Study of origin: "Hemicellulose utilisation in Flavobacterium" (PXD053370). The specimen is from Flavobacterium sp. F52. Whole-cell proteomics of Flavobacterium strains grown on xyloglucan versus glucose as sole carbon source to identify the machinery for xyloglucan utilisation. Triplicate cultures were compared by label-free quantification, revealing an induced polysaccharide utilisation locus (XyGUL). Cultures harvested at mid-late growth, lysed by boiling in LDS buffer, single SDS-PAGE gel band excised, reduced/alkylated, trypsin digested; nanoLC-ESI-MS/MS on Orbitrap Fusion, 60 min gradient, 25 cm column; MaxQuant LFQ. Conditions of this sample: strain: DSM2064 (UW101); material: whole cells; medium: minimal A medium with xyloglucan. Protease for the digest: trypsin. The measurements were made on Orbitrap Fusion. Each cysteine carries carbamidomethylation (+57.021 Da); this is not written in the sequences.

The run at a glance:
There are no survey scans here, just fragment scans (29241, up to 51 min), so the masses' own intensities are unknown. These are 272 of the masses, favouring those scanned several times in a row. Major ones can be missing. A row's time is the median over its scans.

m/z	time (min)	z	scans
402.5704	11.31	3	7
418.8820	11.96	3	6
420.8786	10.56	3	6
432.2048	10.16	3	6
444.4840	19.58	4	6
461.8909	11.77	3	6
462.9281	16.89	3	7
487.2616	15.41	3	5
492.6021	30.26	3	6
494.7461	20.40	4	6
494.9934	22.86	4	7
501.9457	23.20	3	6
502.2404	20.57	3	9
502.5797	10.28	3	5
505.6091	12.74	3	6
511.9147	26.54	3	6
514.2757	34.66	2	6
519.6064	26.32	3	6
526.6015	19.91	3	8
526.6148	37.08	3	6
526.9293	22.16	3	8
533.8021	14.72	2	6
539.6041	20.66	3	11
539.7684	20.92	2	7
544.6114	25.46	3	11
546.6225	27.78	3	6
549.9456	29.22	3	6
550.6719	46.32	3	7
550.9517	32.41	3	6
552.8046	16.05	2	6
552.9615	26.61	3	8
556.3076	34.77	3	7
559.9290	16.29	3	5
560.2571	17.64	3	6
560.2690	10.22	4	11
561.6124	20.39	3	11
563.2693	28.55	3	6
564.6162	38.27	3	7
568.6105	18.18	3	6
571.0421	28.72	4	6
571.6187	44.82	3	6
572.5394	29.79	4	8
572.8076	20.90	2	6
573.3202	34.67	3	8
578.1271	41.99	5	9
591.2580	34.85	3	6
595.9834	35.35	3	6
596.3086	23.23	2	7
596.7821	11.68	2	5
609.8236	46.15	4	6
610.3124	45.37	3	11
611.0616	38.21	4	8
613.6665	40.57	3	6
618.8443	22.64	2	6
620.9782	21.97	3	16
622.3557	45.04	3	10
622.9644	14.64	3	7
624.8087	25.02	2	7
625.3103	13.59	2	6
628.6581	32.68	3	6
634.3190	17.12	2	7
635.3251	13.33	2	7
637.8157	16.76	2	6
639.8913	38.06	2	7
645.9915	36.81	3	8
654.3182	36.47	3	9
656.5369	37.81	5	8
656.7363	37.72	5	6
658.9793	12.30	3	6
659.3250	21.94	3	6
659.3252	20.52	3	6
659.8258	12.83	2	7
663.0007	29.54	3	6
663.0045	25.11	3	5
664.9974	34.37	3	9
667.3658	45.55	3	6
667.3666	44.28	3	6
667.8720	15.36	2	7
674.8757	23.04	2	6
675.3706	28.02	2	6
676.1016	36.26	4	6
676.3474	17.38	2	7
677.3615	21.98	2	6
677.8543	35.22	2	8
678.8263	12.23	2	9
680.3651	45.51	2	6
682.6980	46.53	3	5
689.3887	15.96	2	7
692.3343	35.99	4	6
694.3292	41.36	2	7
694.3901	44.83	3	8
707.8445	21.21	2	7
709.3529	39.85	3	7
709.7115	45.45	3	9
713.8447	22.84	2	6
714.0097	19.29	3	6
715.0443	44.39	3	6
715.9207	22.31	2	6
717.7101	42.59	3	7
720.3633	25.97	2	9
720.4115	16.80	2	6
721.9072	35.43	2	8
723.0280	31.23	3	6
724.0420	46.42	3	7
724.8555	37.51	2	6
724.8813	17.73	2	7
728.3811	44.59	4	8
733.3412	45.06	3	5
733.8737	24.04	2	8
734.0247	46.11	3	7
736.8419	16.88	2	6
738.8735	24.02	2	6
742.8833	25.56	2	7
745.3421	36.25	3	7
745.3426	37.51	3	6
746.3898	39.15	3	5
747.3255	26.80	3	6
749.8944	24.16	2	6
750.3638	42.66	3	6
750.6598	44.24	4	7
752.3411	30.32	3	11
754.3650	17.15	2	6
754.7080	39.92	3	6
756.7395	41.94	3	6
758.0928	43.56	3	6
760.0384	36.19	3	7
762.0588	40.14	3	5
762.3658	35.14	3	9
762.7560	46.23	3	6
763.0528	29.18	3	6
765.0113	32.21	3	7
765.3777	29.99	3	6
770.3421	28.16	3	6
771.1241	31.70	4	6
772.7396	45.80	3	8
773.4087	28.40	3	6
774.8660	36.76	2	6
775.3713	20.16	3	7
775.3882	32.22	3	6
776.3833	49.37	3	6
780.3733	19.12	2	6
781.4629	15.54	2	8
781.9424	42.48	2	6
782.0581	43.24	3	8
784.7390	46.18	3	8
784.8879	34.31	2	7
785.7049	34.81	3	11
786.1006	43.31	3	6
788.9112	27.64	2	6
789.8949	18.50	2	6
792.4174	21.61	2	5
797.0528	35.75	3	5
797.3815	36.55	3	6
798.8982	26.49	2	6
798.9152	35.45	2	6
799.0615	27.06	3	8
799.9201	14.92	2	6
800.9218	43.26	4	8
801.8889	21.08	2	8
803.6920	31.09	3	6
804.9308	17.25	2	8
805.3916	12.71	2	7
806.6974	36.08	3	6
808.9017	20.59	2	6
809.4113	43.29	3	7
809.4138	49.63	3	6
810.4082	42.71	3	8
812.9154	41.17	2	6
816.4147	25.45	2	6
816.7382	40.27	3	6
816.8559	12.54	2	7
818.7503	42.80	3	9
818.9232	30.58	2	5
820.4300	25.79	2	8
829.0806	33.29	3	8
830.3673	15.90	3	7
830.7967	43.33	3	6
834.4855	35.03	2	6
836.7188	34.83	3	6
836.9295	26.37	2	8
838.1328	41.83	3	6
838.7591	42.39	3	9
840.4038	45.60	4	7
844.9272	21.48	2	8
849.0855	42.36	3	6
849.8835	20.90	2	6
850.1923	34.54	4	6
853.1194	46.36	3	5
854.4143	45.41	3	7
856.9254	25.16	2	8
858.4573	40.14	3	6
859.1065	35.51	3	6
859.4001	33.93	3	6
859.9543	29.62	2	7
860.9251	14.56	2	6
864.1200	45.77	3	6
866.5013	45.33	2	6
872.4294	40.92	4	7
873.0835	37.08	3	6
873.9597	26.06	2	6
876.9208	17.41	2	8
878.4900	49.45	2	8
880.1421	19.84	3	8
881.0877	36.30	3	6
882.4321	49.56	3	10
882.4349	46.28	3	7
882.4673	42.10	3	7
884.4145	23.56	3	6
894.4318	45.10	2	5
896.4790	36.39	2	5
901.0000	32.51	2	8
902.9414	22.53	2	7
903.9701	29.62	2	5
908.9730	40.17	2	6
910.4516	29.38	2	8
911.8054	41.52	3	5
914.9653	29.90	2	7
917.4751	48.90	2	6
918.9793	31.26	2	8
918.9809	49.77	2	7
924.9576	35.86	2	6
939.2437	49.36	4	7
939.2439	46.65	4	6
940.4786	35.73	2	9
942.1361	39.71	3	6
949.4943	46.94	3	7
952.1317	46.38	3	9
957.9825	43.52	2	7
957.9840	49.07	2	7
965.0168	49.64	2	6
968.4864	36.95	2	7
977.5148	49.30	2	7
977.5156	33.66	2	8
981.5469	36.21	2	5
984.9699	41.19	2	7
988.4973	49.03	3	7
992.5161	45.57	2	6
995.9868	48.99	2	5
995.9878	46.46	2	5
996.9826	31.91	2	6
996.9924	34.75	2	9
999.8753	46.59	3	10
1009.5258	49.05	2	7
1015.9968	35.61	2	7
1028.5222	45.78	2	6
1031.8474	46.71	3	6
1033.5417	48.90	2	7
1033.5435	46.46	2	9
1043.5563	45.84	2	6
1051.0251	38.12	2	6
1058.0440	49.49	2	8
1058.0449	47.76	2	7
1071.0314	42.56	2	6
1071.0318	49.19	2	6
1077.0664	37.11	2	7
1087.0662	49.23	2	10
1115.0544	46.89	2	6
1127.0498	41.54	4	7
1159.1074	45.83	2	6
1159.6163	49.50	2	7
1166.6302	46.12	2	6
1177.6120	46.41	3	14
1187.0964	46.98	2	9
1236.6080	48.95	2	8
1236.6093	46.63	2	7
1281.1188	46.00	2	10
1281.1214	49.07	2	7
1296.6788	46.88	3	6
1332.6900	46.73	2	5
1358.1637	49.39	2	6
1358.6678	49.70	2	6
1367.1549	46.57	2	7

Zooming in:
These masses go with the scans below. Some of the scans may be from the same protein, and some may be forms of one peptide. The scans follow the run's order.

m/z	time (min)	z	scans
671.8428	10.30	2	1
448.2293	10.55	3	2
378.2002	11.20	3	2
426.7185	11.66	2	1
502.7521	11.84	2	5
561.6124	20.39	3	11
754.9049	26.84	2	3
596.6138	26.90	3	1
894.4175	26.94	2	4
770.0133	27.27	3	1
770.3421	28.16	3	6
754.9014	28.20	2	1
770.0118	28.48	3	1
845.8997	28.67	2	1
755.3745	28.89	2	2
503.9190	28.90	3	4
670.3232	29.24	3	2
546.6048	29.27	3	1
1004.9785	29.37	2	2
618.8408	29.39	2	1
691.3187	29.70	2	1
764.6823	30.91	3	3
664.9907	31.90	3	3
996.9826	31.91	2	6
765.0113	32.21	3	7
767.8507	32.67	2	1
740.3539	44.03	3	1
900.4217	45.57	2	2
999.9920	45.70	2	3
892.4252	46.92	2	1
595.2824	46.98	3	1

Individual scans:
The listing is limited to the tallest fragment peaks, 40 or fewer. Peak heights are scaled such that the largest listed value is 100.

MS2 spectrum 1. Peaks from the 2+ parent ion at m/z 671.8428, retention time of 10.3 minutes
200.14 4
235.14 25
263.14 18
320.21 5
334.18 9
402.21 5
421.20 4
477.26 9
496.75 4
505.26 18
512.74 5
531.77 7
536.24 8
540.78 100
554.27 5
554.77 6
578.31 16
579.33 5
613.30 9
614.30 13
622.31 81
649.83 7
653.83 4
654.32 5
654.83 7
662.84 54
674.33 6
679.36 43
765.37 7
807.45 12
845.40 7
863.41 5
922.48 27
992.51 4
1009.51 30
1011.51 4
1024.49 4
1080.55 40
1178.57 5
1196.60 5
Candidates:
* VYASDKTTSATAK	99%
Marked peaks:
235.14 → a2
263.14 → b2
334.18 → b3
421.20 → b4
477.26 → y5
496.75 → y10-NH3 2+
505.26 → y10 2+
512.74 → b10 2+
531.77 → y11-H2O 2+
536.24 → b5
540.78 → y11 2+
554.27 → b11-H2O 2+
554.77 → b11-H2O 2+ isotope
578.31 → y6
613.30 → y12-H2O 2+
622.31 → y12 2+
662.84 → precursor-H2O 2+
679.36 → y7
765.37 → b7
807.45 → y8
922.48 → y9
1009.51 → y10
1024.49 → b10
1080.55 → y11
1178.57 → b12-H2O

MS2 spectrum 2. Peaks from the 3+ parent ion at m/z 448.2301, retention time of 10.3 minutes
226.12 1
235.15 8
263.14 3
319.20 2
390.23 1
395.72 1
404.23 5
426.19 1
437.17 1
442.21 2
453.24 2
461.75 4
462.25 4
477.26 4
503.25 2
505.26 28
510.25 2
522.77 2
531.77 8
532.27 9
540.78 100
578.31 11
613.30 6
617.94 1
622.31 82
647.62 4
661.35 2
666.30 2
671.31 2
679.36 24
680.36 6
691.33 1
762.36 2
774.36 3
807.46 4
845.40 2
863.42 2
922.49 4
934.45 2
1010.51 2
The same neutral mass as scan 1, in a different charge state and at about the same time. Shared peaks include scan 1's y5, y6, y7, y8, y9, y10 2+, y11 2+ and y12 2+.
Candidates:
* VYASDKTTSATAK	99%
Marked peaks:
235.15 → a2
263.14 → b2
319.20 → y3
390.23 → y4
395.72 → y8-NH3 2+
404.23 → y8 2+
437.17 → int(YASD)
453.24 → y9-NH3 2+
461.75 → y9 2+
462.25 → y9 2+ isotope
477.26 → y5
505.26 → y10 2+
531.77 → y11-H2O 2+
532.27 → y11-NH3 2+
540.78 → y11 2+
578.31 → y6
613.30 → y12-H2O 2+
622.31 → y12 2+
661.35 → y7-H2O
679.36 → y7
807.46 → y8
922.49 → y9

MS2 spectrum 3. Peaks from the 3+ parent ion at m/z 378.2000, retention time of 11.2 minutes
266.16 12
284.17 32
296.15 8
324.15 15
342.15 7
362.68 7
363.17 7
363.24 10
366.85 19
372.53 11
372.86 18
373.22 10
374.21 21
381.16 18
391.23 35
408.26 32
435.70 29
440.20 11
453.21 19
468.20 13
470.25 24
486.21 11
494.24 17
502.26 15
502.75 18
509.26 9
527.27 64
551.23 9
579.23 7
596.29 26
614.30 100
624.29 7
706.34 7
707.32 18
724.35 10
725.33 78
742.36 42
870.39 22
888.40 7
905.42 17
Candidates:
* KVYQSGWHK	99%
Marked peaks:
284.17 → y2
296.15 → int(WH-CO)
324.15 → int(WH)
362.68 → y6-H2O 2+
363.17 → y6-NH3 2+
372.53 → precursor-NH3 3+
373.22 → b3-H2O
374.21 → b3-NH3
381.16 → int(GWH)
391.23 → b3
453.21 → y7 2+
468.20 → int(SGWH)
470.25 → y3
494.24 → y8-NH3 2+
502.26 → b4-NH3
502.75 → y8 2+
509.26 → y4-H2O
527.27 → y4
596.29 → y5-H2O
614.30 → y5
724.35 → y6-H2O
725.33 → y6-NH3
742.36 → y6
888.40 → y7-NH3
905.42 → y7

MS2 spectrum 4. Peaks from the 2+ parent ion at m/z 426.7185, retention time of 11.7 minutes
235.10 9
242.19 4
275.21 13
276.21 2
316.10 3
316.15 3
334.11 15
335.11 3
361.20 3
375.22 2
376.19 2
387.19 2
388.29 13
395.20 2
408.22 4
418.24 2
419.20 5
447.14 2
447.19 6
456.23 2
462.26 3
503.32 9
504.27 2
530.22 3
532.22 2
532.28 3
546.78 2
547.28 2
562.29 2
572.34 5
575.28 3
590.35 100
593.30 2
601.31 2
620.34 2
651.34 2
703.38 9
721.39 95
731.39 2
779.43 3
Candidates:
* MMSDLKK	99%
Marked peaks:
235.10 → a2
275.21 → y2
316.10 → int(MSD-H2O)
316.15 → int(SDL)
334.11 → int(MSD)
361.20 → y6 2+
388.29 → y3
447.19 → int(MSDL)
503.32 → y4
572.34 → y5-H2O
590.35 → y5
703.38 → y6-H2O
721.39 → y6

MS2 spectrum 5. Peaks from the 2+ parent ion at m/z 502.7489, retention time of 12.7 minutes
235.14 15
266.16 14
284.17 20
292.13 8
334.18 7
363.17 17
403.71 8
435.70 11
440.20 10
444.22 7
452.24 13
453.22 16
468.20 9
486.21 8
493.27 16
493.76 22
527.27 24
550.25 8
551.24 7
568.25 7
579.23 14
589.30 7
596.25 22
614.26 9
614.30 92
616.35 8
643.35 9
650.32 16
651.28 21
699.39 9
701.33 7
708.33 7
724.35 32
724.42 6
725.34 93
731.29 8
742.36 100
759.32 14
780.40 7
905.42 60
Relative to scan 3, this peptide measures about 128.09 Da lighter. The peaks in common include scan 3's y2, y4, y5, y6, y7 and y7 2+.
Candidates:
* VYQSGWHK	99%
Marked peaks:
235.14 → a2
266.16 → y2-H2O
284.17 → y2
292.13 → int(YQ)
363.17 → y6-NH3 2+
452.24 → y3-H2O
453.22 → y7 2+
468.20 → int(SGWH)
527.27 → y4
614.30 → y5
724.35 → y6-H2O
725.34 → y6-NH3
742.36 → y6
905.42 → y7

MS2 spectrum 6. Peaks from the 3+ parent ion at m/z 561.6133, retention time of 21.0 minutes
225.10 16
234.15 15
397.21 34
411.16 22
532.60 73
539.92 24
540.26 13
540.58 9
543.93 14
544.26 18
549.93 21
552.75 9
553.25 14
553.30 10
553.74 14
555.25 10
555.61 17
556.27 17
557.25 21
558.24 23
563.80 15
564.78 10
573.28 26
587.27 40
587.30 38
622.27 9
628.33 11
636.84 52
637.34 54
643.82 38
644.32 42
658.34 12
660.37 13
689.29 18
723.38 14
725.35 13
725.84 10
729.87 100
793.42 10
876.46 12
Candidates:
* SHGEPPREPWLYSK	90%
Marked peaks:
225.10 → b2
234.15 → y2
397.21 → y3
411.16 → b4
532.60 → y13 3+
555.61 → precursor-H2O 3+
587.27 → b10 2+
628.33 → y10-NH3 2+
636.84 → y10 2+
637.34 → y10 2+ isotope
643.82 → b11 2+
644.32 → b11 2+ isotope
725.35 → b12 2+
729.87 → y12 2+
793.42 → y6

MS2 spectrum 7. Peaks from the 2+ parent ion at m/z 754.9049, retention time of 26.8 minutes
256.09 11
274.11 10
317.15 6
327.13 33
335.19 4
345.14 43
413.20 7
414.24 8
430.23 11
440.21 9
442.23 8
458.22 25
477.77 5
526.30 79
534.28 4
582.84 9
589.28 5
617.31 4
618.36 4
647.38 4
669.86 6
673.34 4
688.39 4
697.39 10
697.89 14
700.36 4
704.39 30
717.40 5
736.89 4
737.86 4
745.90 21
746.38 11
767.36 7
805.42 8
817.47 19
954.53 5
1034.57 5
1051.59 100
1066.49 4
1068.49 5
Candidates:
* DGTAIPHIGLAQSTK	99%
Marked peaks:
256.09 → b3-H2O
274.11 → b3
327.13 → b4-H2O
335.19 → y3
345.14 → b4
430.23 → a5
440.21 → b5-H2O
458.22 → b5
477.77 → y9 2+
526.30 → y10 2+
534.28 → y5
582.84 → y11 2+
618.36 → y12 2+
647.38 → y6
673.34 → b14-NH3 2+
688.39 → y14-H2O 2+
697.39 → y14 2+
697.89 → y14 2+ isotope
704.39 → y7
745.90 → precursor-H2O 2+
746.38 → precursor-NH3 2+
805.42 → b8
817.47 → y8
954.53 → y9
1051.59 → y10

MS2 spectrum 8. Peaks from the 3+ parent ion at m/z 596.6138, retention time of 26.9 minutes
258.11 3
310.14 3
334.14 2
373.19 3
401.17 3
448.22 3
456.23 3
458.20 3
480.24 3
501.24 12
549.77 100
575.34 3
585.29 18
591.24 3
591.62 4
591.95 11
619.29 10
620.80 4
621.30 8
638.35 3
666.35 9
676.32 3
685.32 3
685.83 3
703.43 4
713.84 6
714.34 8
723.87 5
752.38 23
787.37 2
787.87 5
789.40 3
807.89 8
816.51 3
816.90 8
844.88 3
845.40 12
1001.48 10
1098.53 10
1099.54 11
Candidates:
* VDFGEAAPPDGIYHSGR	99%
Marked peaks:
310.14 → int(PPD)
456.23 → y4
480.24 → int(PPDGI)
501.24 → y9 2+
549.77 → y10 2+
585.29 → y11 2+
619.29 → y5
620.80 → y12 2+
676.32 → y13-H2O 2+
685.32 → y13 2+
685.83 → y13 2+ isotope
713.84 → y14 2+
714.34 → y14 2+ isotope
789.40 → y7
844.88 → y16 2+
1001.48 → y9
1098.53 → y10
1099.54 → y10 isotope

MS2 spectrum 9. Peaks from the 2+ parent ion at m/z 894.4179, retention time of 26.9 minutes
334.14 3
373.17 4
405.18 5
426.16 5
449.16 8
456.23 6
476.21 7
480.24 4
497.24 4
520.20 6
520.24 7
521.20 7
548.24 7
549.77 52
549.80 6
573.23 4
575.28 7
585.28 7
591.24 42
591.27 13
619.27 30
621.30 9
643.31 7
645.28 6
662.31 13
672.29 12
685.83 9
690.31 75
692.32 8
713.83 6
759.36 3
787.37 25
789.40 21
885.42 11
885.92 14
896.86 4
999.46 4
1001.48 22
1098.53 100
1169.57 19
Same neutral mass as scan 8, in a different charge state and at about the same time. The peaks in common include scan 8's y4, y7, y9, y10, y10 2+, y11 2+ and y14 2+.
Candidates:
* VDFGEAAPPDGIYHSGR	90%
Marked peaks:
405.18 → int(FGEA)
449.16 → int(DFGE)
456.23 → y4
480.24 → int(PPDGI)
520.24 → a5
548.24 → b5
549.77 → y10 2+
585.28 → y11 2+
619.27 → b6
643.31 → int(PPDGIY)
662.31 → a7
672.29 → b7-H2O
690.31 → b7
713.83 → y14 2+
759.36 → a8
787.37 → b8
789.40 → y7
885.42 → precursor-H2O 2+
885.92 → precursor-NH3 2+
1001.48 → y9
1098.53 → y10
1169.57 → y11

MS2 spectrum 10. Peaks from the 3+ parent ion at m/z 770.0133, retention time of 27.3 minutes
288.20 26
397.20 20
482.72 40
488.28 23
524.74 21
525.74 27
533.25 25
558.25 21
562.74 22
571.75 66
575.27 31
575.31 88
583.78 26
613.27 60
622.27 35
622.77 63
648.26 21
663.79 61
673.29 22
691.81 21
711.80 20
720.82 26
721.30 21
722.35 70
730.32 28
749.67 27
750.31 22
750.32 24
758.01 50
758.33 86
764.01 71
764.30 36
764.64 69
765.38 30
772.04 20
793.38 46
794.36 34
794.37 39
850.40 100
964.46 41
Candidates:
* YPLHWGGDSETTNGAM[Oxidation]SAELR	99%
Marked peaks:
288.20 → y2
397.20 → y7 2+
482.72 → y9 2+
488.28 → y4
524.74 → y10-NH3 2+
533.25 → y10 2+
562.74 → b10-H2O 2+
571.75 → b10 2+
575.27 → y11-NH3 2+
575.31 → y5
583.78 → y11 2+
613.27 → b11-H2O 2+
622.27 → b11 2+
663.79 → b12-H2O 2+
691.81 → y13 2+
720.82 → b13-H2O 2+
721.30 → b13-NH3 2+
722.35 → y6
758.33 → b14 2+
764.01 → precursor-H2O 3+
793.38 → y7
850.40 → y8
964.46 → y9

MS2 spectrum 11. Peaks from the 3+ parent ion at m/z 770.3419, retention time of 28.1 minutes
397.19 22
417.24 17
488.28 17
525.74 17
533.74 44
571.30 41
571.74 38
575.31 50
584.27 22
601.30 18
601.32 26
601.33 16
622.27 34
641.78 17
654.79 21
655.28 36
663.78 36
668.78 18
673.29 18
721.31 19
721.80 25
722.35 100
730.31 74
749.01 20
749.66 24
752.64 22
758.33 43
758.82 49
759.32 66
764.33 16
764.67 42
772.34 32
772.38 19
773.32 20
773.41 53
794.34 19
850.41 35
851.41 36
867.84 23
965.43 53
Against scan 10, the neutral mass is about 0.99 Da heavier. Recurring here: that scan's b10 2+, b11 2+, y4, y5, y6, y7 2+ and y8. Shifted by that mass, divided by the ion's charge: that scan's b14 2+ to 758.82, y9 to 965.43, y10 2+ to 533.74, y11 2+ to 584.27.
Candidates:
* YPLHWGGDSETTN[Deamidated]GAM[Oxidation]SAELR	90%
Marked peaks:
397.19 → y7 2+
417.24 → y3
488.28 → y4
533.74 → y10 2+
571.74 → b10 2+
575.31 → y5
584.27 → y11 2+
622.27 → b11 2+
663.78 → b12-H2O 2+
721.31 → b13-H2O 2+
721.80 → b13-NH3 2+
722.35 → y6
730.31 → b13 2+
749.01 → precursor-CH4SO 3+
758.82 → b14 2+
759.32 → b14 2+ isotope
764.33 → precursor-H2O 3+
764.67 → precursor-NH3 3+
794.34 → b15 2+
850.41 → y8
851.41 → y8 isotope
867.84 → b16 2+
965.43 → y9

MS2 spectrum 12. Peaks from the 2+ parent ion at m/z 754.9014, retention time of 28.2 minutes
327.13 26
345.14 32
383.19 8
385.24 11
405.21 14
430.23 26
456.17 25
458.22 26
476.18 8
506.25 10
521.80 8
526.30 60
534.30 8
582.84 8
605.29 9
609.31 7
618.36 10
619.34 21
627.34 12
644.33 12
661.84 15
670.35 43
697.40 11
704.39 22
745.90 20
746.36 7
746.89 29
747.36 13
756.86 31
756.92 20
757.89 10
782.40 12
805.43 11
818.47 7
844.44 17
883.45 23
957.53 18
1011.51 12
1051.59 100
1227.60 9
The same precursor as scan 7. The peaks in common include scan 7's b5, b8, y7, y10, y10 2+, y11 2+, y12 2+ and y14 2+.
Candidates:
* DGTAIPHIGLAQSTK	90%
Marked peaks:
327.13 → b4-H2O
345.14 → b4
430.23 → a5
458.22 → b5
526.30 → y10 2+
582.84 → y11 2+
618.36 → y12 2+
697.40 → y14 2+
704.39 → y7
745.90 → precursor-H2O 2+
805.43 → b8
844.44 → b9-H2O
957.53 → b10-H2O
1051.59 → y10
Another precursor seems to contribute: GLITNQTYLTTER/2 at m/z 755.40, with b4 385.24, y3 405.21, y4 506.25, y6 782.40, y7 883.45, y8 1011.51

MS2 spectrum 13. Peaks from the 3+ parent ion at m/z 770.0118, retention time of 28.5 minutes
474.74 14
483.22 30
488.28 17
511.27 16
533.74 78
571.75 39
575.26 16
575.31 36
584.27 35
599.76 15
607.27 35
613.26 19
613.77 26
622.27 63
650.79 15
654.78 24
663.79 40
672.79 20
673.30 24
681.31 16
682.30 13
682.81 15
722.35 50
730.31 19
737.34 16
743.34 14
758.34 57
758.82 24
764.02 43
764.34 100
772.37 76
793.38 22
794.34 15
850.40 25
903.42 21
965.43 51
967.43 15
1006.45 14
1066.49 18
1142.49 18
The same precursor as scan 10. Recurring here: that scan's b10 2+, b11 2+, b14 2+, y4, y5, y6, y7 and y8.
Candidates:
* YPLHWGGDSETTNGAM[Oxidation]SAELR	90%
Marked peaks:
488.28 → y4
511.27 → b4
571.75 → b10 2+
575.26 → y11-NH3 2+
575.31 → y5
613.26 → b11-H2O 2+
613.77 → b11-H2O 2+ isotope
622.27 → b11 2+
663.79 → b12-H2O 2+
672.79 → b12 2+
673.30 → b12 2+ isotope
682.81 → y13-H2O 2+
722.35 → y6
758.34 → b14 2+
764.02 → precursor-H2O 3+
764.34 → precursor-NH3 3+
793.38 → y7
850.40 → y8
1142.49 → b10

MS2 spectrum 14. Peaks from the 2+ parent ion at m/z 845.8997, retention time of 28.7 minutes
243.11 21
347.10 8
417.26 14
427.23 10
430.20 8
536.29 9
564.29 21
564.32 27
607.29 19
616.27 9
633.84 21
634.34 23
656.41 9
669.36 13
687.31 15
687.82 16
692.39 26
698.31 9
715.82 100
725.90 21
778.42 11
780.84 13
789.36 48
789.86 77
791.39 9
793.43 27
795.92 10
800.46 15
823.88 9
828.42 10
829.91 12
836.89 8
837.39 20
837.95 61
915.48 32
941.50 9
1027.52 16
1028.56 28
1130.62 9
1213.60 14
Candidates:
* IFGCGESFTQFNKR	99%
Marked peaks:
347.10 → int(CGE)
417.26 → y3
564.32 → y4
607.29 → y10 2+
687.31 → y11 2+
687.82 → y11 2+ isotope
692.39 → y5
715.82 → y12 2+
780.84 → y13-NH3 2+
789.36 → y13 2+
789.86 → y13 2+ isotope
793.43 → y6
836.89 → precursor-H2O 2+
837.39 → precursor-NH3 2+
1027.52 → y8
1213.60 → y10

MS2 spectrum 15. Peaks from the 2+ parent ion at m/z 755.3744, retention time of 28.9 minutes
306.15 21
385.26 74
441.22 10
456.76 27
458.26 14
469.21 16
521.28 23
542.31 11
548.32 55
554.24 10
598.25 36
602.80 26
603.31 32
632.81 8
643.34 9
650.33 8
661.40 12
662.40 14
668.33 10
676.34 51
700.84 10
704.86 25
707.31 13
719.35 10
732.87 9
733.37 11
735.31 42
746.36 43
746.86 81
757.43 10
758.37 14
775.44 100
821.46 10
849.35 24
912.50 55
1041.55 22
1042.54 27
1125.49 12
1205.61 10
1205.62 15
Candidates:
* TGFYEHNLYPLR	99%
Marked peaks:
306.15 → b3
385.26 → y3
456.76 → y7 2+
469.21 → b4
521.28 → y8 2+
548.32 → y4
598.25 → b5
602.80 → y9 2+
603.31 → y9 2+ isotope
661.40 → y5
668.33 → b11 2+
676.34 → y10 2+
704.86 → y11 2+
707.31 → a6
735.31 → b6
746.36 → precursor-H2O 2+
746.86 → precursor-NH3 2+
775.44 → y6
849.35 → b7
912.50 → y7
1041.55 → y8
1042.54 → y8 isotope
1125.49 → b9

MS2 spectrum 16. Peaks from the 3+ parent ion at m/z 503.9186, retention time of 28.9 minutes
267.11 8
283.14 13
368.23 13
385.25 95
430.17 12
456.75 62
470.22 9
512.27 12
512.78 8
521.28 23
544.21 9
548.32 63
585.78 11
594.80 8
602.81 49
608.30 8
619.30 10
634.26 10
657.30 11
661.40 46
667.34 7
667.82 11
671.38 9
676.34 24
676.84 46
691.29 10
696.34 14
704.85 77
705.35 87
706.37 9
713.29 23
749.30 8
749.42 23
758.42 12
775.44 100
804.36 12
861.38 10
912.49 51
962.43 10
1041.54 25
The same neutral mass as scan 15, at another charge and at about the same time. Recurring here: that scan's y6, y7, y7 2+, y8, y8 2+, y9 2+, y10 2+ and y11 2+.
Candidates:
* TGFYEHNLYPLR	99%
Marked peaks:
267.11 → int(EH)
368.23 → y3-NH3
385.25 → y3
430.17 → int(YEH)
456.75 → y7 2+
512.27 → y8-H2O 2+
521.28 → y8 2+
544.21 → int(YEHN)
548.32 → y4
602.81 → y9 2+
661.40 → y5
676.34 → y10 2+
696.34 → y11-NH3 2+
704.85 → y11 2+
705.35 → y11 2+ isotope
758.42 → y6-NH3
775.44 → y6
912.49 → y7
962.43 → b8
1041.54 → y8

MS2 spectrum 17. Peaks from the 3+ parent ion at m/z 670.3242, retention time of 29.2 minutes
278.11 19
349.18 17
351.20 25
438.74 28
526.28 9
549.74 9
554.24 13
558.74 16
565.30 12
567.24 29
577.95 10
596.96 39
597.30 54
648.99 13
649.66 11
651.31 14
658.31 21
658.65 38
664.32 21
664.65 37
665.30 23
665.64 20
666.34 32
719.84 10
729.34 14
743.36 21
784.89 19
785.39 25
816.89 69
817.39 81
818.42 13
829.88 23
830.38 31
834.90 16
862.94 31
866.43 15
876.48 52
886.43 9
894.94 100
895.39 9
Candidates:
* GYGVFM[Oxidation]HHSTPITVDFGK	90%
Marked peaks:
278.11 → b3
351.20 → y3
438.74 → y8 2+
565.30 → y5
567.24 → b10 2+
577.95 → y15 3+
596.96 → y16 3+
597.30 → y16 3+ isotope
648.99 → precursor-CH4SO 3+
651.31 → y17 3+
664.32 → precursor-H2O 3+
664.65 → precursor-NH3 3+
666.34 → y6
743.36 → y13 2+
784.89 → y14-CH4SO 2+
785.39 → y14-CH4SO 2+ isotope
816.89 → y14 2+
817.39 → y14 2+ isotope
829.88 → b15 2+
830.38 → b15 2+ isotope
862.94 → y16-CH4SO 2+
866.43 → y15 2+
876.48 → y8
886.43 → y16-NH3 2+
894.94 → y16 2+

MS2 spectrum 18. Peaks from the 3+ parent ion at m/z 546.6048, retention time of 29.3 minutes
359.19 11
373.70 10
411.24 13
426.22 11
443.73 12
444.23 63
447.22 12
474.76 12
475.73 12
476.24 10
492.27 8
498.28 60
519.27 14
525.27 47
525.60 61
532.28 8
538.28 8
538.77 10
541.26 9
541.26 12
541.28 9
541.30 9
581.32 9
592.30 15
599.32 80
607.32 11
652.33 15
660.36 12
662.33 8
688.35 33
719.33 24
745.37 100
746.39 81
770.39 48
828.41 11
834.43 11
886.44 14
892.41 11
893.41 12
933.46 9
Candidates:
* RWTPFGM[Oxidation]FTSHVR	99%
Marked peaks:
373.70 → y6 2+
411.24 → y3
426.22 → b3-H2O
443.73 → y8-CH4SO 2+
444.23 → b3
447.22 → y7 2+
475.73 → y8 2+
498.28 → y4
525.27 → precursor-CH4SO 3+
525.60 → precursor-CH4SO 3+ isotope
541.28 → b4
581.32 → y5-H2O
599.32 → y5
660.36 → a5
688.35 → b5
745.37 → b6
746.39 → y6
828.41 → b7-CH4SO
886.44 → y8-CH4SO
892.41 → b7
893.41 → b7 isotope

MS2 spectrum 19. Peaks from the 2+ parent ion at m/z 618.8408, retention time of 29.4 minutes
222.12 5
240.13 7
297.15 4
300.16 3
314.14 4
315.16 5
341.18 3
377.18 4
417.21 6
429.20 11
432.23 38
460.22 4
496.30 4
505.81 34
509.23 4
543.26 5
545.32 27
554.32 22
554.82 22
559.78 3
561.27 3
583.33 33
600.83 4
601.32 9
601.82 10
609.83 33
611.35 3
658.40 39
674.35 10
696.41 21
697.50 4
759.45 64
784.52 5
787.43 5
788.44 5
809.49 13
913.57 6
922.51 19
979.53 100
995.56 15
Candidates:
* EKGYTLIWAR	99%
Marked peaks:
240.13 → b2-H2O
297.15 → b3-H2O
315.16 → b3
432.23 → y3
460.22 → b4-H2O
545.32 → y4
554.32 → y9 2+
554.82 → y9 2+ isotope
561.27 → b5-H2O
609.83 → precursor-H2O 2+
658.40 → y5
674.35 → b6-H2O
759.45 → y6
787.43 → b7-H2O
922.51 → y7
979.53 → y8

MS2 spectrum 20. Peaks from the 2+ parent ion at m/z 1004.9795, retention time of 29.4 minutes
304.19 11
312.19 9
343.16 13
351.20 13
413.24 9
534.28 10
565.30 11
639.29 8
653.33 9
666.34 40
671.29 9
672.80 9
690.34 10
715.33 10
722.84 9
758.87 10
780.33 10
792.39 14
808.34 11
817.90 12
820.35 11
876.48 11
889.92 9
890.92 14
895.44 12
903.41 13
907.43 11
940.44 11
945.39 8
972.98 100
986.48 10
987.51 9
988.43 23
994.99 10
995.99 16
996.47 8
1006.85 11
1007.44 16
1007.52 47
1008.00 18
The same neutral mass as scan 17, at another charge and at about the same time. Recurring here: that scan's y3, y5, y6 and y8.
Candidates:
* GYGVFM[Oxidation]HHSTPITVDFGK	90%
Marked peaks:
351.20 → y3
413.24 → int(TPIT)
565.30 → y5
666.34 → y6
671.29 → b6
722.84 → b13 2+
808.34 → b7
876.48 → y8
903.41 → b16 2+
945.39 → b8
972.98 → precursor-CH4SO 2+
995.99 → precursor-H2O 2+
996.47 → precursor-NH3 2+

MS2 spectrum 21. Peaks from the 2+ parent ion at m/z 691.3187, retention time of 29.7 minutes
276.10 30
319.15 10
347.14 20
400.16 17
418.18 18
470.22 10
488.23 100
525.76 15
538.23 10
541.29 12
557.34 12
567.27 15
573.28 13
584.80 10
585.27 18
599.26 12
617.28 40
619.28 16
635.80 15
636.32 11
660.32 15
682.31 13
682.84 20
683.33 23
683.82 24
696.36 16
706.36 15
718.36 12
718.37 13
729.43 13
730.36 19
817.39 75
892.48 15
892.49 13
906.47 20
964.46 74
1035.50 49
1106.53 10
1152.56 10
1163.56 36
Candidates:
* SMGAAFSLEPDEK	99%
Marked peaks:
276.10 → b3
319.15 → a4
347.14 → b4
400.16 → b5-H2O
418.18 → b5
470.22 → y4-H2O
488.23 → y4
573.28 → y11-H2O 2+
599.26 → y5-H2O
617.28 → y5
682.31 → precursor-H2O 2+
730.36 → y6
817.39 → y7
964.46 → y8
1035.50 → y9
1106.53 → y10
1163.56 → y11

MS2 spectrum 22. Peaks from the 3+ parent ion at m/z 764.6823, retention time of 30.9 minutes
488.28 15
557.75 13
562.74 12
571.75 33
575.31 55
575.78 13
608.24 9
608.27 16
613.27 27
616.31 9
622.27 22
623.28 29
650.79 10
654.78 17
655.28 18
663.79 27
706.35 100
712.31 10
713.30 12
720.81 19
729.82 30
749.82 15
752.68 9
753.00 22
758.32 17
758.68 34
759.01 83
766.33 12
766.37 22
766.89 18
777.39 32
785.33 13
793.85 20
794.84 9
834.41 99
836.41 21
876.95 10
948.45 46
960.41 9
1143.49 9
Against scan 13, the neutral mass is about 15.99 Da lighter. Recurring here: scan 13's b10 2+, b11 2+, y4 and y5. Shifted by that mass: scan 13's y6 to 706.35, y7 to 777.39, y8 to 834.41.
Candidates:
* YPLHWGGDSETTNGAMSAELR	90%
Marked peaks:
488.28 → y4
562.74 → b10-H2O 2+
571.75 → b10 2+
575.31 → y5
575.78 → y11 2+
613.27 → b11-H2O 2+
622.27 → b11 2+
663.79 → b12-H2O 2+
706.35 → y6
720.81 → b13-H2O 2+
729.82 → b13 2+
749.82 → b14-NH3 2+
758.32 → b14 2+
758.68 → precursor-H2O 3+
759.01 → precursor-NH3 3+
777.39 → y7
785.33 → b15-NH3 2+
793.85 → b15 2+
834.41 → y8
948.45 → y9

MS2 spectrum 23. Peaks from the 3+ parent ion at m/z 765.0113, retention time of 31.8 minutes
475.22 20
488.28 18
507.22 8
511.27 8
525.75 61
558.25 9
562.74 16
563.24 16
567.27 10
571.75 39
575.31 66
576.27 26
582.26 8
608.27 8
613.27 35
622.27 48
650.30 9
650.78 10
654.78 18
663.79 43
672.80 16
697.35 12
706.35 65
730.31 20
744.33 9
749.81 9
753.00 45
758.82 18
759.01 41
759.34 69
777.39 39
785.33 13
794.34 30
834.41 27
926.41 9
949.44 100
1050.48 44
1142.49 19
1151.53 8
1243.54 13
Against scan 22, this peptide measures about 0.99 Da heavier. Shared peaks include scan 22's b10 2+, b11 2+, y4, y5, y6, y7 and y8. Moved by the same mass, divided by the ion's charge: scan 22's b13 2+ to 730.31, b14 2+ to 758.82, b15 2+ to 794.34, y9 to 949.44, y11 2+ to 576.27.
Candidates:
* YPLHWGGDSETTN[Deamidated]GAMSAELR	99%
Marked peaks:
475.22 → y9 2+
488.28 → y4
507.22 → b9 2+
511.27 → b4
525.75 → y10 2+
562.74 → b10-H2O 2+
563.24 → b10-H2O 2+ isotope
567.27 → y11-H2O 2+
571.75 → b10 2+
575.31 → y5
576.27 → y11 2+
613.27 → b11-H2O 2+
622.27 → b11 2+
663.79 → b12-H2O 2+
672.80 → b12 2+
697.35 → b5
706.35 → y6
730.31 → b13 2+
749.81 → b14-H2O 2+
758.82 → b14 2+
759.01 → precursor-H2O 3+
759.34 → precursor-NH3 3+
777.39 → y7
785.33 → b15-H2O 2+
794.34 → b15 2+
834.41 → y8
926.41 → b8
949.44 → y9
1050.48 → y10
1142.49 → b10
1151.53 → y11
1243.54 → b11

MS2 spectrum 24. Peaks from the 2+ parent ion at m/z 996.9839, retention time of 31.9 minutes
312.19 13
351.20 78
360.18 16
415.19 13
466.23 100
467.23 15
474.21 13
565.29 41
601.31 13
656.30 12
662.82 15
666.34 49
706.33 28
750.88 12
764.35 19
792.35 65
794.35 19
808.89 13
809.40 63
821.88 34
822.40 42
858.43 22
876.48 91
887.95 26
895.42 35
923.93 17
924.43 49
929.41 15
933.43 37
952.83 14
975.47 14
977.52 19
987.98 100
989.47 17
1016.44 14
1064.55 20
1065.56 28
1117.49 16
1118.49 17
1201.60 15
Compared with scan 20, the neutral mass is about 15.99 Da lighter. Shared peaks include that scan's y3, y5, y6 and y8. Shifted by that mass, divided by the ion's charge: that scan's b7 to 792.35, b8 to 929.41, b16 2+ to 895.42.
Candidates:
* GYGVFMHHSTPITVDFGK	99%
Marked peaks:
312.19 → int(TPI)
351.20 → y3
466.23 → y4
467.23 → int(YGVF)
565.29 → y5
601.31 → y11 2+
666.34 → y6
764.35 → a7
792.35 → b7
808.89 → y14 2+
821.88 → b15 2+
858.43 → y15 2+
876.48 → y8
895.42 → b16 2+
923.93 → b17 2+
929.41 → b8
977.52 → y9
987.98 → precursor-H2O 2+
1016.44 → b9
1064.55 → y10
1117.49 → b10
1118.49 → b10 isotope
1201.60 → y11

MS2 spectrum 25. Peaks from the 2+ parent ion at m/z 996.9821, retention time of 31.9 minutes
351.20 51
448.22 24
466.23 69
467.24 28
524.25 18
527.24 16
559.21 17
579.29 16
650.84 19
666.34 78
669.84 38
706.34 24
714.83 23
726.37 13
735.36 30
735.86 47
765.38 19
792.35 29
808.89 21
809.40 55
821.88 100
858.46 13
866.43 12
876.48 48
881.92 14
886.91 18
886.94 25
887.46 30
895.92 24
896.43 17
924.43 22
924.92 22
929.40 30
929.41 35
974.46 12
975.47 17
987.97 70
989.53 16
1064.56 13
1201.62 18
The same precursor as scan 24 and at about the same time. The peaks in common include that scan's b15 2+, y3, y4, y6, y8, y10, y11 and y14 2+.
Candidates:
* GYGVFMHHSTPITVDFGK	99%
Marked peaks:
351.20 → y3
448.22 → y4-H2O
466.23 → y4
524.25 → b5
666.34 → y6
669.84 → y12 2+
714.83 → b13 2+
726.37 → y13-H2O 2+
735.36 → y13 2+
735.86 → y13 2+ isotope
792.35 → b7
808.89 → y14 2+
821.88 → b15 2+
858.46 → y8-H2O
876.48 → y8
886.94 → y16 2+
929.41 → b8
987.97 → precursor-H2O 2+
1064.56 → y10
1201.62 → y11

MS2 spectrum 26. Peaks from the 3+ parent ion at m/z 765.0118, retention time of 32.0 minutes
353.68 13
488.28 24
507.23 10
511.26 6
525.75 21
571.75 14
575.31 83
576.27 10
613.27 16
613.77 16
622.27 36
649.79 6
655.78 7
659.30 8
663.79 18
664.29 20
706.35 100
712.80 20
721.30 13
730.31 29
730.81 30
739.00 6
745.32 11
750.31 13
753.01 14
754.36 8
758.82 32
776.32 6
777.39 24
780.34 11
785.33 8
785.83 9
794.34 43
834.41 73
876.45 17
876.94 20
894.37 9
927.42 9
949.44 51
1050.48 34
Same precursor as scan 23 and at about the same time. Recurring here: scan 23's y5, y6, y7, y8, y9, y10, y10 2+ and y11 2+.
Candidates:
* YPLHWGGDSETTN[Deamidated]GAMSAELR	99%
Marked peaks:
353.68 → y6 2+
488.28 → y4
507.23 → b9 2+
511.26 → b4
525.75 → y10 2+
571.75 → b10 2+
575.31 → y5
576.27 → y11 2+
613.27 → b11-H2O 2+
613.77 → b11-H2O 2+ isotope
622.27 → b11 2+
663.79 → b12-H2O 2+
664.29 → b12-H2O 2+ isotope
706.35 → y6
721.30 → b13-H2O 2+
730.31 → b13 2+
730.81 → b13 2+ isotope
750.31 → b14-NH3 2+
754.36 → b6
758.82 → b14 2+
777.39 → y7
785.33 → b15-H2O 2+
785.83 → b15-NH3 2+
794.34 → b15 2+
834.41 → y8
894.37 → b17-H2O 2+
949.44 → y9
1050.48 → y10

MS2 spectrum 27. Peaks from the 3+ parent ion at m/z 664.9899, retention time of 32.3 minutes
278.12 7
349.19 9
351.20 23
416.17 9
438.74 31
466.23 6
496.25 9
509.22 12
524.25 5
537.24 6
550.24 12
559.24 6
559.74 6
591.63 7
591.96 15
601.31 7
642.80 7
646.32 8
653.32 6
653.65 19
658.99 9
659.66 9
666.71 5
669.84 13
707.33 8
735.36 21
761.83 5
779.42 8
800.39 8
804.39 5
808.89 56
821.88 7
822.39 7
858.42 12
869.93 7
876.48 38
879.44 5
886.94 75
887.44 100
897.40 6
The same neutral mass as scan 25, in a different charge state and at about the same time. Recurring here: that scan's b15 2+, y3, y4, y8, y12 2+, y13 2+, y14 2+ and y16 2+.
Candidates:
* GYGVFMHHSTPITVDFGK	99%
Marked peaks:
278.12 → b3
351.20 → y3
416.17 → int(FMH)
438.74 → y8 2+
466.23 → y4
496.25 → a5
524.25 → b5
550.24 → b10-H2O 2+
559.24 → b10 2+
591.63 → y16 3+
601.31 → y11 2+
658.99 → precursor-H2O 3+
669.84 → y12 2+
735.36 → y13 2+
779.42 → y7
800.39 → y14-NH3 2+
808.89 → y14 2+
821.88 → b15 2+
858.42 → y15 2+
876.48 → y8
886.94 → y16 2+
887.44 → y16 2+ isotope

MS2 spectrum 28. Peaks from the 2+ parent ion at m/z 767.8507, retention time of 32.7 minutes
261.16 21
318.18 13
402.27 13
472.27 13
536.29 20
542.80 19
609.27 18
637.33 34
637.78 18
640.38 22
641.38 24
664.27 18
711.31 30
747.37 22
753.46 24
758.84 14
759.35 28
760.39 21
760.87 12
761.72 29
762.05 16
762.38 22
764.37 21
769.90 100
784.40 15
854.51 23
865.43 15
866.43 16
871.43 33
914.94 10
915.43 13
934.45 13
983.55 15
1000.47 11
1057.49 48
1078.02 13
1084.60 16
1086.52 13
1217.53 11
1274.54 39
Against scan 14, this peptide measures about 156.10 Da lighter. Moved by the same mass, divided by the ion's charge: scan 14's y5 to 536.29 (y4 here), y6 to 637.33 (y5 here), y8 to 871.43 (y7 here), y10 to 1057.49 (y9 here), y11 2+ to 609.27 (y10 2+ here).
Candidates:
* IFGCGESFTQFNK	99%
Marked peaks:
261.16 → b2
318.18 → b3
536.29 → y4
609.27 → y10 2+
637.33 → y5
637.78 → y11 2+
664.27 → b6
711.31 → y12 2+
758.84 → precursor-H2O 2+
759.35 → precursor-NH3 2+
784.40 → y6
871.43 → y7
1000.47 → y8
1057.49 → y9
1217.53 → y10
1274.54 → b11
Another precursor seems to contribute: KTEIYETYGMTETITHIAAK/3 at m/z 767.38, with y4 402.27, b4 472.27, y6 640.38, y7 753.46, y8 854.51, b7 865.43, y9 983.55, y10 1084.60

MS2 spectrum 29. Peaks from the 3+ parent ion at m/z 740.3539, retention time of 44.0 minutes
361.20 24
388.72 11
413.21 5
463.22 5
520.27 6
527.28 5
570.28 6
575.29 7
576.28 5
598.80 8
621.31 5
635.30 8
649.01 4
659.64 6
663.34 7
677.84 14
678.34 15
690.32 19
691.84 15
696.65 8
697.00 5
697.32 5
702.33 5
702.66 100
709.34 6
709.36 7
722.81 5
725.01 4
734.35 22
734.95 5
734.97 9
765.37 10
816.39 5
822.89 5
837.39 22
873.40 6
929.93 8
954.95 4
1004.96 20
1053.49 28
Candidates:
* IPTDVIHFDTGWFDVDWR	99%
Marked peaks:
361.20 → y2
388.72 → b7 2+
413.21 → int(PTDV)
575.29 → y4
598.80 → b11 2+
663.34 → int(PTDVIH)
690.32 → y5
691.84 → b12 2+
702.66 → y17 3+
734.35 → precursor-H2O 3+
765.37 → b13 2+
822.89 → b14 2+
837.39 → y6
929.93 → b16 2+
1004.96 → y16 2+
1053.49 → y17 2+

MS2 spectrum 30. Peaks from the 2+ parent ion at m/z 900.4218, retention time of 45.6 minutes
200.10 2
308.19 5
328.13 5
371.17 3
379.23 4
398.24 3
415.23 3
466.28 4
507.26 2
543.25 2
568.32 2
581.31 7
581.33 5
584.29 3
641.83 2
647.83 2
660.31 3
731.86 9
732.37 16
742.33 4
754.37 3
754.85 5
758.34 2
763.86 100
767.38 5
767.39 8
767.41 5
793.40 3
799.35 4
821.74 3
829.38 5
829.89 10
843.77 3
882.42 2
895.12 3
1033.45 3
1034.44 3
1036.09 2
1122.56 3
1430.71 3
Candidates:
* AAMPPLWSFGFWM[Oxidation]SR	99%
Marked peaks:
308.19 → int(PPL)
371.17 → b4
581.31 → b6
731.86 → y12-CH4SO 2+
742.33 → y5
763.86 → y12 2+
767.39 → b7
799.35 → y6
829.38 → y13 2+
882.42 → y7-CH4SO
1033.45 → y8

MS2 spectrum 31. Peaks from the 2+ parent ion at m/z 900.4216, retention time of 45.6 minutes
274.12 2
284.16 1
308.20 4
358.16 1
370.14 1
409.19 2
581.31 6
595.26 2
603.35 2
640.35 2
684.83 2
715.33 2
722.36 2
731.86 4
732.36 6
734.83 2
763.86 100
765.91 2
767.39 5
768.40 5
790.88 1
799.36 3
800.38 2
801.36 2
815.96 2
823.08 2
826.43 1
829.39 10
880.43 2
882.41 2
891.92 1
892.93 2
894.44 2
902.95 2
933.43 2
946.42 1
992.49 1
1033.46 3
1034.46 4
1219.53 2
The same precursor as scan 30 and at about the same time. The peaks in common include scan 30's b6, b7, y6, y8, y12 2+ and y13 2+.
Candidates:
* AAMPPLWSFGFWM[Oxidation]SR	99%
Marked peaks:
274.12 → b3
308.20 → int(PPL)
409.19 → y3
581.31 → b6
595.26 → y4
715.33 → y11 2+
731.86 → y12-CH4SO 2+
732.36 → y12-CH4SO 2+ isotope
763.86 → y12 2+
767.39 → b7
799.36 → y6
829.39 → y13 2+
891.92 → precursor-NH3 2+
946.42 → y7
1033.46 → y8
1034.46 → y8 isotope
1219.53 → y9

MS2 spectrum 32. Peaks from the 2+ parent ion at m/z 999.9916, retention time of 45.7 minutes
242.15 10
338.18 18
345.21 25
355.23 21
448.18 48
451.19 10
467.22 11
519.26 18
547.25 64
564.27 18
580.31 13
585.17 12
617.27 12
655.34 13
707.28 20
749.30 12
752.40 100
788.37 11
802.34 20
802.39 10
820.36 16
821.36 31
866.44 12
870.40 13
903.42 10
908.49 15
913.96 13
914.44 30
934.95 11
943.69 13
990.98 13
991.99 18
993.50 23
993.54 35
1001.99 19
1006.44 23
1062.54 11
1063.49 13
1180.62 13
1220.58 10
Candidates:
* DGFQVCLWQLPYFTPK	99%
Marked peaks:
345.21 → y3
448.18 → b4
519.26 → a5
547.25 → b5
655.34 → y5
707.28 → b6
752.40 → y6
820.36 → b7
913.96 → y14 2+
990.98 → precursor-H2O 2+
993.54 → y8
1006.44 → b8
Another precursor seems to contribute: IQIYFNSAFGNYIEYR/2 at m/z 999.49, with b2 242.15, y2 338.18, b3 355.23, y3 467.22, y4 580.31, b7 866.44, y7 914.44

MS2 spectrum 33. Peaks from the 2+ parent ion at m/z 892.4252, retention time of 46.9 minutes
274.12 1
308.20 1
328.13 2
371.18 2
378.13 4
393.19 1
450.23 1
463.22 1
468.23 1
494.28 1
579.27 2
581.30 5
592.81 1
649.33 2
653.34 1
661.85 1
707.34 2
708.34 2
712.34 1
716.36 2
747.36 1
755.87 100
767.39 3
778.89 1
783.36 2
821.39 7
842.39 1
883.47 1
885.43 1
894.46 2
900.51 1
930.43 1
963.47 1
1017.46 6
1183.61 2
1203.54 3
Relative to scan 31, the neutral mass is about 15.99 Da lighter. Shared peaks include scan 31's b3, b6 and b7. Moved by the same mass: scan 31's y3 to 393.19, y4 to 579.27, y6 to 783.36, y7 to 930.43, y8 to 1017.46.
Candidates:
* AAMPPLWSFGFWMSR	99%
Marked peaks:
274.12 → b3
308.20 → int(PPL)
371.18 → b4
393.19 → y3
468.23 → b5
494.28 → int(PPLW)
579.27 → y4
581.30 → b6
707.34 → y11 2+
747.36 → y12-NH3 2+
755.87 → y12 2+
767.39 → b7
783.36 → y6
821.39 → y13 2+
930.43 → y7
1017.46 → y8
1203.54 → y9

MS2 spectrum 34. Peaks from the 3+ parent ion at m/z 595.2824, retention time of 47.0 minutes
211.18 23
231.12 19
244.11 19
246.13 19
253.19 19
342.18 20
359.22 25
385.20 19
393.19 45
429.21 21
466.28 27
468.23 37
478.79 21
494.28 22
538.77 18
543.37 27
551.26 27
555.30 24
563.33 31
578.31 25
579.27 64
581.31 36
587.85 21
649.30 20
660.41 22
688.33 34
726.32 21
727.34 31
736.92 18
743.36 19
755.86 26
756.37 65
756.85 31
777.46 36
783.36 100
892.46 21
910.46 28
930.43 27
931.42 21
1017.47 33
The same neutral mass as scan 33, at another charge and at about the same time. Recurring here: scan 33's b5, b6, y3, y4, y6, y7, y8 and y12 2+.
Candidates:
* AAMPPLWSFGFWMSR	99%
Marked peaks:
246.13 → a3
393.19 → y3
468.23 → b5
579.27 → y4
581.31 → b6
726.32 → y5
755.86 → y12 2+
783.36 → y6
930.43 → y7
1017.47 → y8

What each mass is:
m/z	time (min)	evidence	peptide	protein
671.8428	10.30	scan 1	VYASDKTTSATAK	Alpha-D-xyloside xylohydrolase (A0ABY0LD85)
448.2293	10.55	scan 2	VYASDKTTSATAK	Alpha-D-xyloside xylohydrolase (A0ABY0LD85)
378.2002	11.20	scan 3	KVYQSGWHK	Alpha-D-xyloside xylohydrolase (A0ABY0LD85)
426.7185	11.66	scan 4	MMSDLKK	Alpha-D-xyloside xylohydrolase (A0ABY0LD85)
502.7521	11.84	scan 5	VYQSGWHK	Alpha-D-xyloside xylohydrolase (A0ABY0LD85)
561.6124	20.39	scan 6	SHGEPPREPWLYSK	Alpha-D-xyloside xylohydrolase (A0ABY0LD85)
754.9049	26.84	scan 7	DGTAIPHIGLAQSTK	Alpha-D-xyloside xylohydrolase (A0ABY0LD85)
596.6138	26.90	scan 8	VDFGEAAPPDGIYHSGR	Alpha-D-xyloside xylohydrolase (A0ABY0LD85)
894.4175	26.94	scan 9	VDFGEAAPPDGIYHSGR	Alpha-D-xyloside xylohydrolase (A0ABY0LD85)
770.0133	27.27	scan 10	YPLHWGGDSETTNGAM[Oxidation]SAELR	Alpha-D-xyloside xylohydrolase (A0ABY0LD85)
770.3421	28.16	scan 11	YPLHWGGDSETTN[Deamidated]GAM[Oxidation]SAELR	Alpha-D-xyloside xylohydrolase (A0ABY0LD85)
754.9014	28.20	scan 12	DGTAIPHIGLAQSTK	Alpha-D-xyloside xylohydrolase (A0ABY0LD85)
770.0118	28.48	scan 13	YPLHWGGDSETTNGAM[Oxidation]SAELR	Alpha-D-xyloside xylohydrolase (A0ABY0LD85)
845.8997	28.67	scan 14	IFGCGESFTQFNKR	Alpha-D-xyloside xylohydrolase (A0ABY0LD85)
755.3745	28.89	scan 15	TGFYEHNLYPLR	Alpha-D-xyloside xylohydrolase (A0ABY0LD85)
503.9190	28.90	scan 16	TGFYEHNLYPLR	Alpha-D-xyloside xylohydrolase (A0ABY0LD85)
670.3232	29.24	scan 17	GYGVFM[Oxidation]HHSTPITVDFGK	Alpha-D-xyloside xylohydrolase (A0ABY0LD85)
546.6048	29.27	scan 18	RWTPFGM[Oxidation]FTSHVR	Alpha-D-xyloside xylohydrolase (A0ABY0LD85)
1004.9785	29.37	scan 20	GYGVFM[Oxidation]HHSTPITVDFGK	Alpha-D-xyloside xylohydrolase (A0ABY0LD85)
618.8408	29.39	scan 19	EKGYTLIWAR	Alpha-D-xyloside xylohydrolase (A0ABY0LD85)
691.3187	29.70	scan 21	SMGAAFSLEPDEK	Alpha-D-xyloside xylohydrolase (A0ABY0LD85)
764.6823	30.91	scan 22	YPLHWGGDSETTNGAMSAELR	Alpha-D-xyloside xylohydrolase (A0ABY0LD85)
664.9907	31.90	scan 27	GYGVFMHHSTPITVDFGK	Alpha-D-xyloside xylohydrolase (A0ABY0LD85)
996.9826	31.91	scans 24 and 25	GYGVFMHHSTPITVDFGK	Alpha-D-xyloside xylohydrolase (A0ABY0LD85)
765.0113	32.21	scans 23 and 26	YPLHWGGDSETTN[Deamidated]GAMSAELR	Alpha-D-xyloside xylohydrolase (A0ABY0LD85)
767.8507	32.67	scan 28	IFGCGESFTQFNK	Alpha-D-xyloside xylohydrolase (A0ABY0LD85)
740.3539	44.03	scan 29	IPTDVIHFDTGWFDVDWR	Alpha-D-xyloside xylohydrolase (A0ABY0LD85)
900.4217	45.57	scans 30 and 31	AAMPPLWSFGFWM[Oxidation]SR	Alpha-D-xyloside xylohydrolase (A0ABY0LD85)
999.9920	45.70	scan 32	DGFQVCLWQLPYFTPK	Alpha-D-xyloside xylohydrolase (A0ABY0LD85)
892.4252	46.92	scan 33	AAMPPLWSFGFWMSR	Alpha-D-xyloside xylohydrolase (A0ABY0LD85)
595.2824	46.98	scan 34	AAMPPLWSFGFWMSR	Alpha-D-xyloside xylohydrolase (A0ABY0LD85)

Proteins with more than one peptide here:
- Scans 1, 2, 3, 4, 5, 6, 7, 8, 9, 10, 11, 12, 13, 14, 15, 16, 17, 18, 19, 20, 21, 22, 23, 24, 25, 26, 27, 28, 29, 30, 31, 32, 33 and 34: 18 peptides of Alpha-D-xyloside xylohydrolase (SAMN02927916_1097, A0ABY0LD85, Flavobacterium anhuiense). These scans cover residues 218-244, 275-292, 330-344, 365-382, 398-420, 476-504, 516-525, 534-554, 585-611, 700-708, 722-736 and 747-759 of its 799 residues.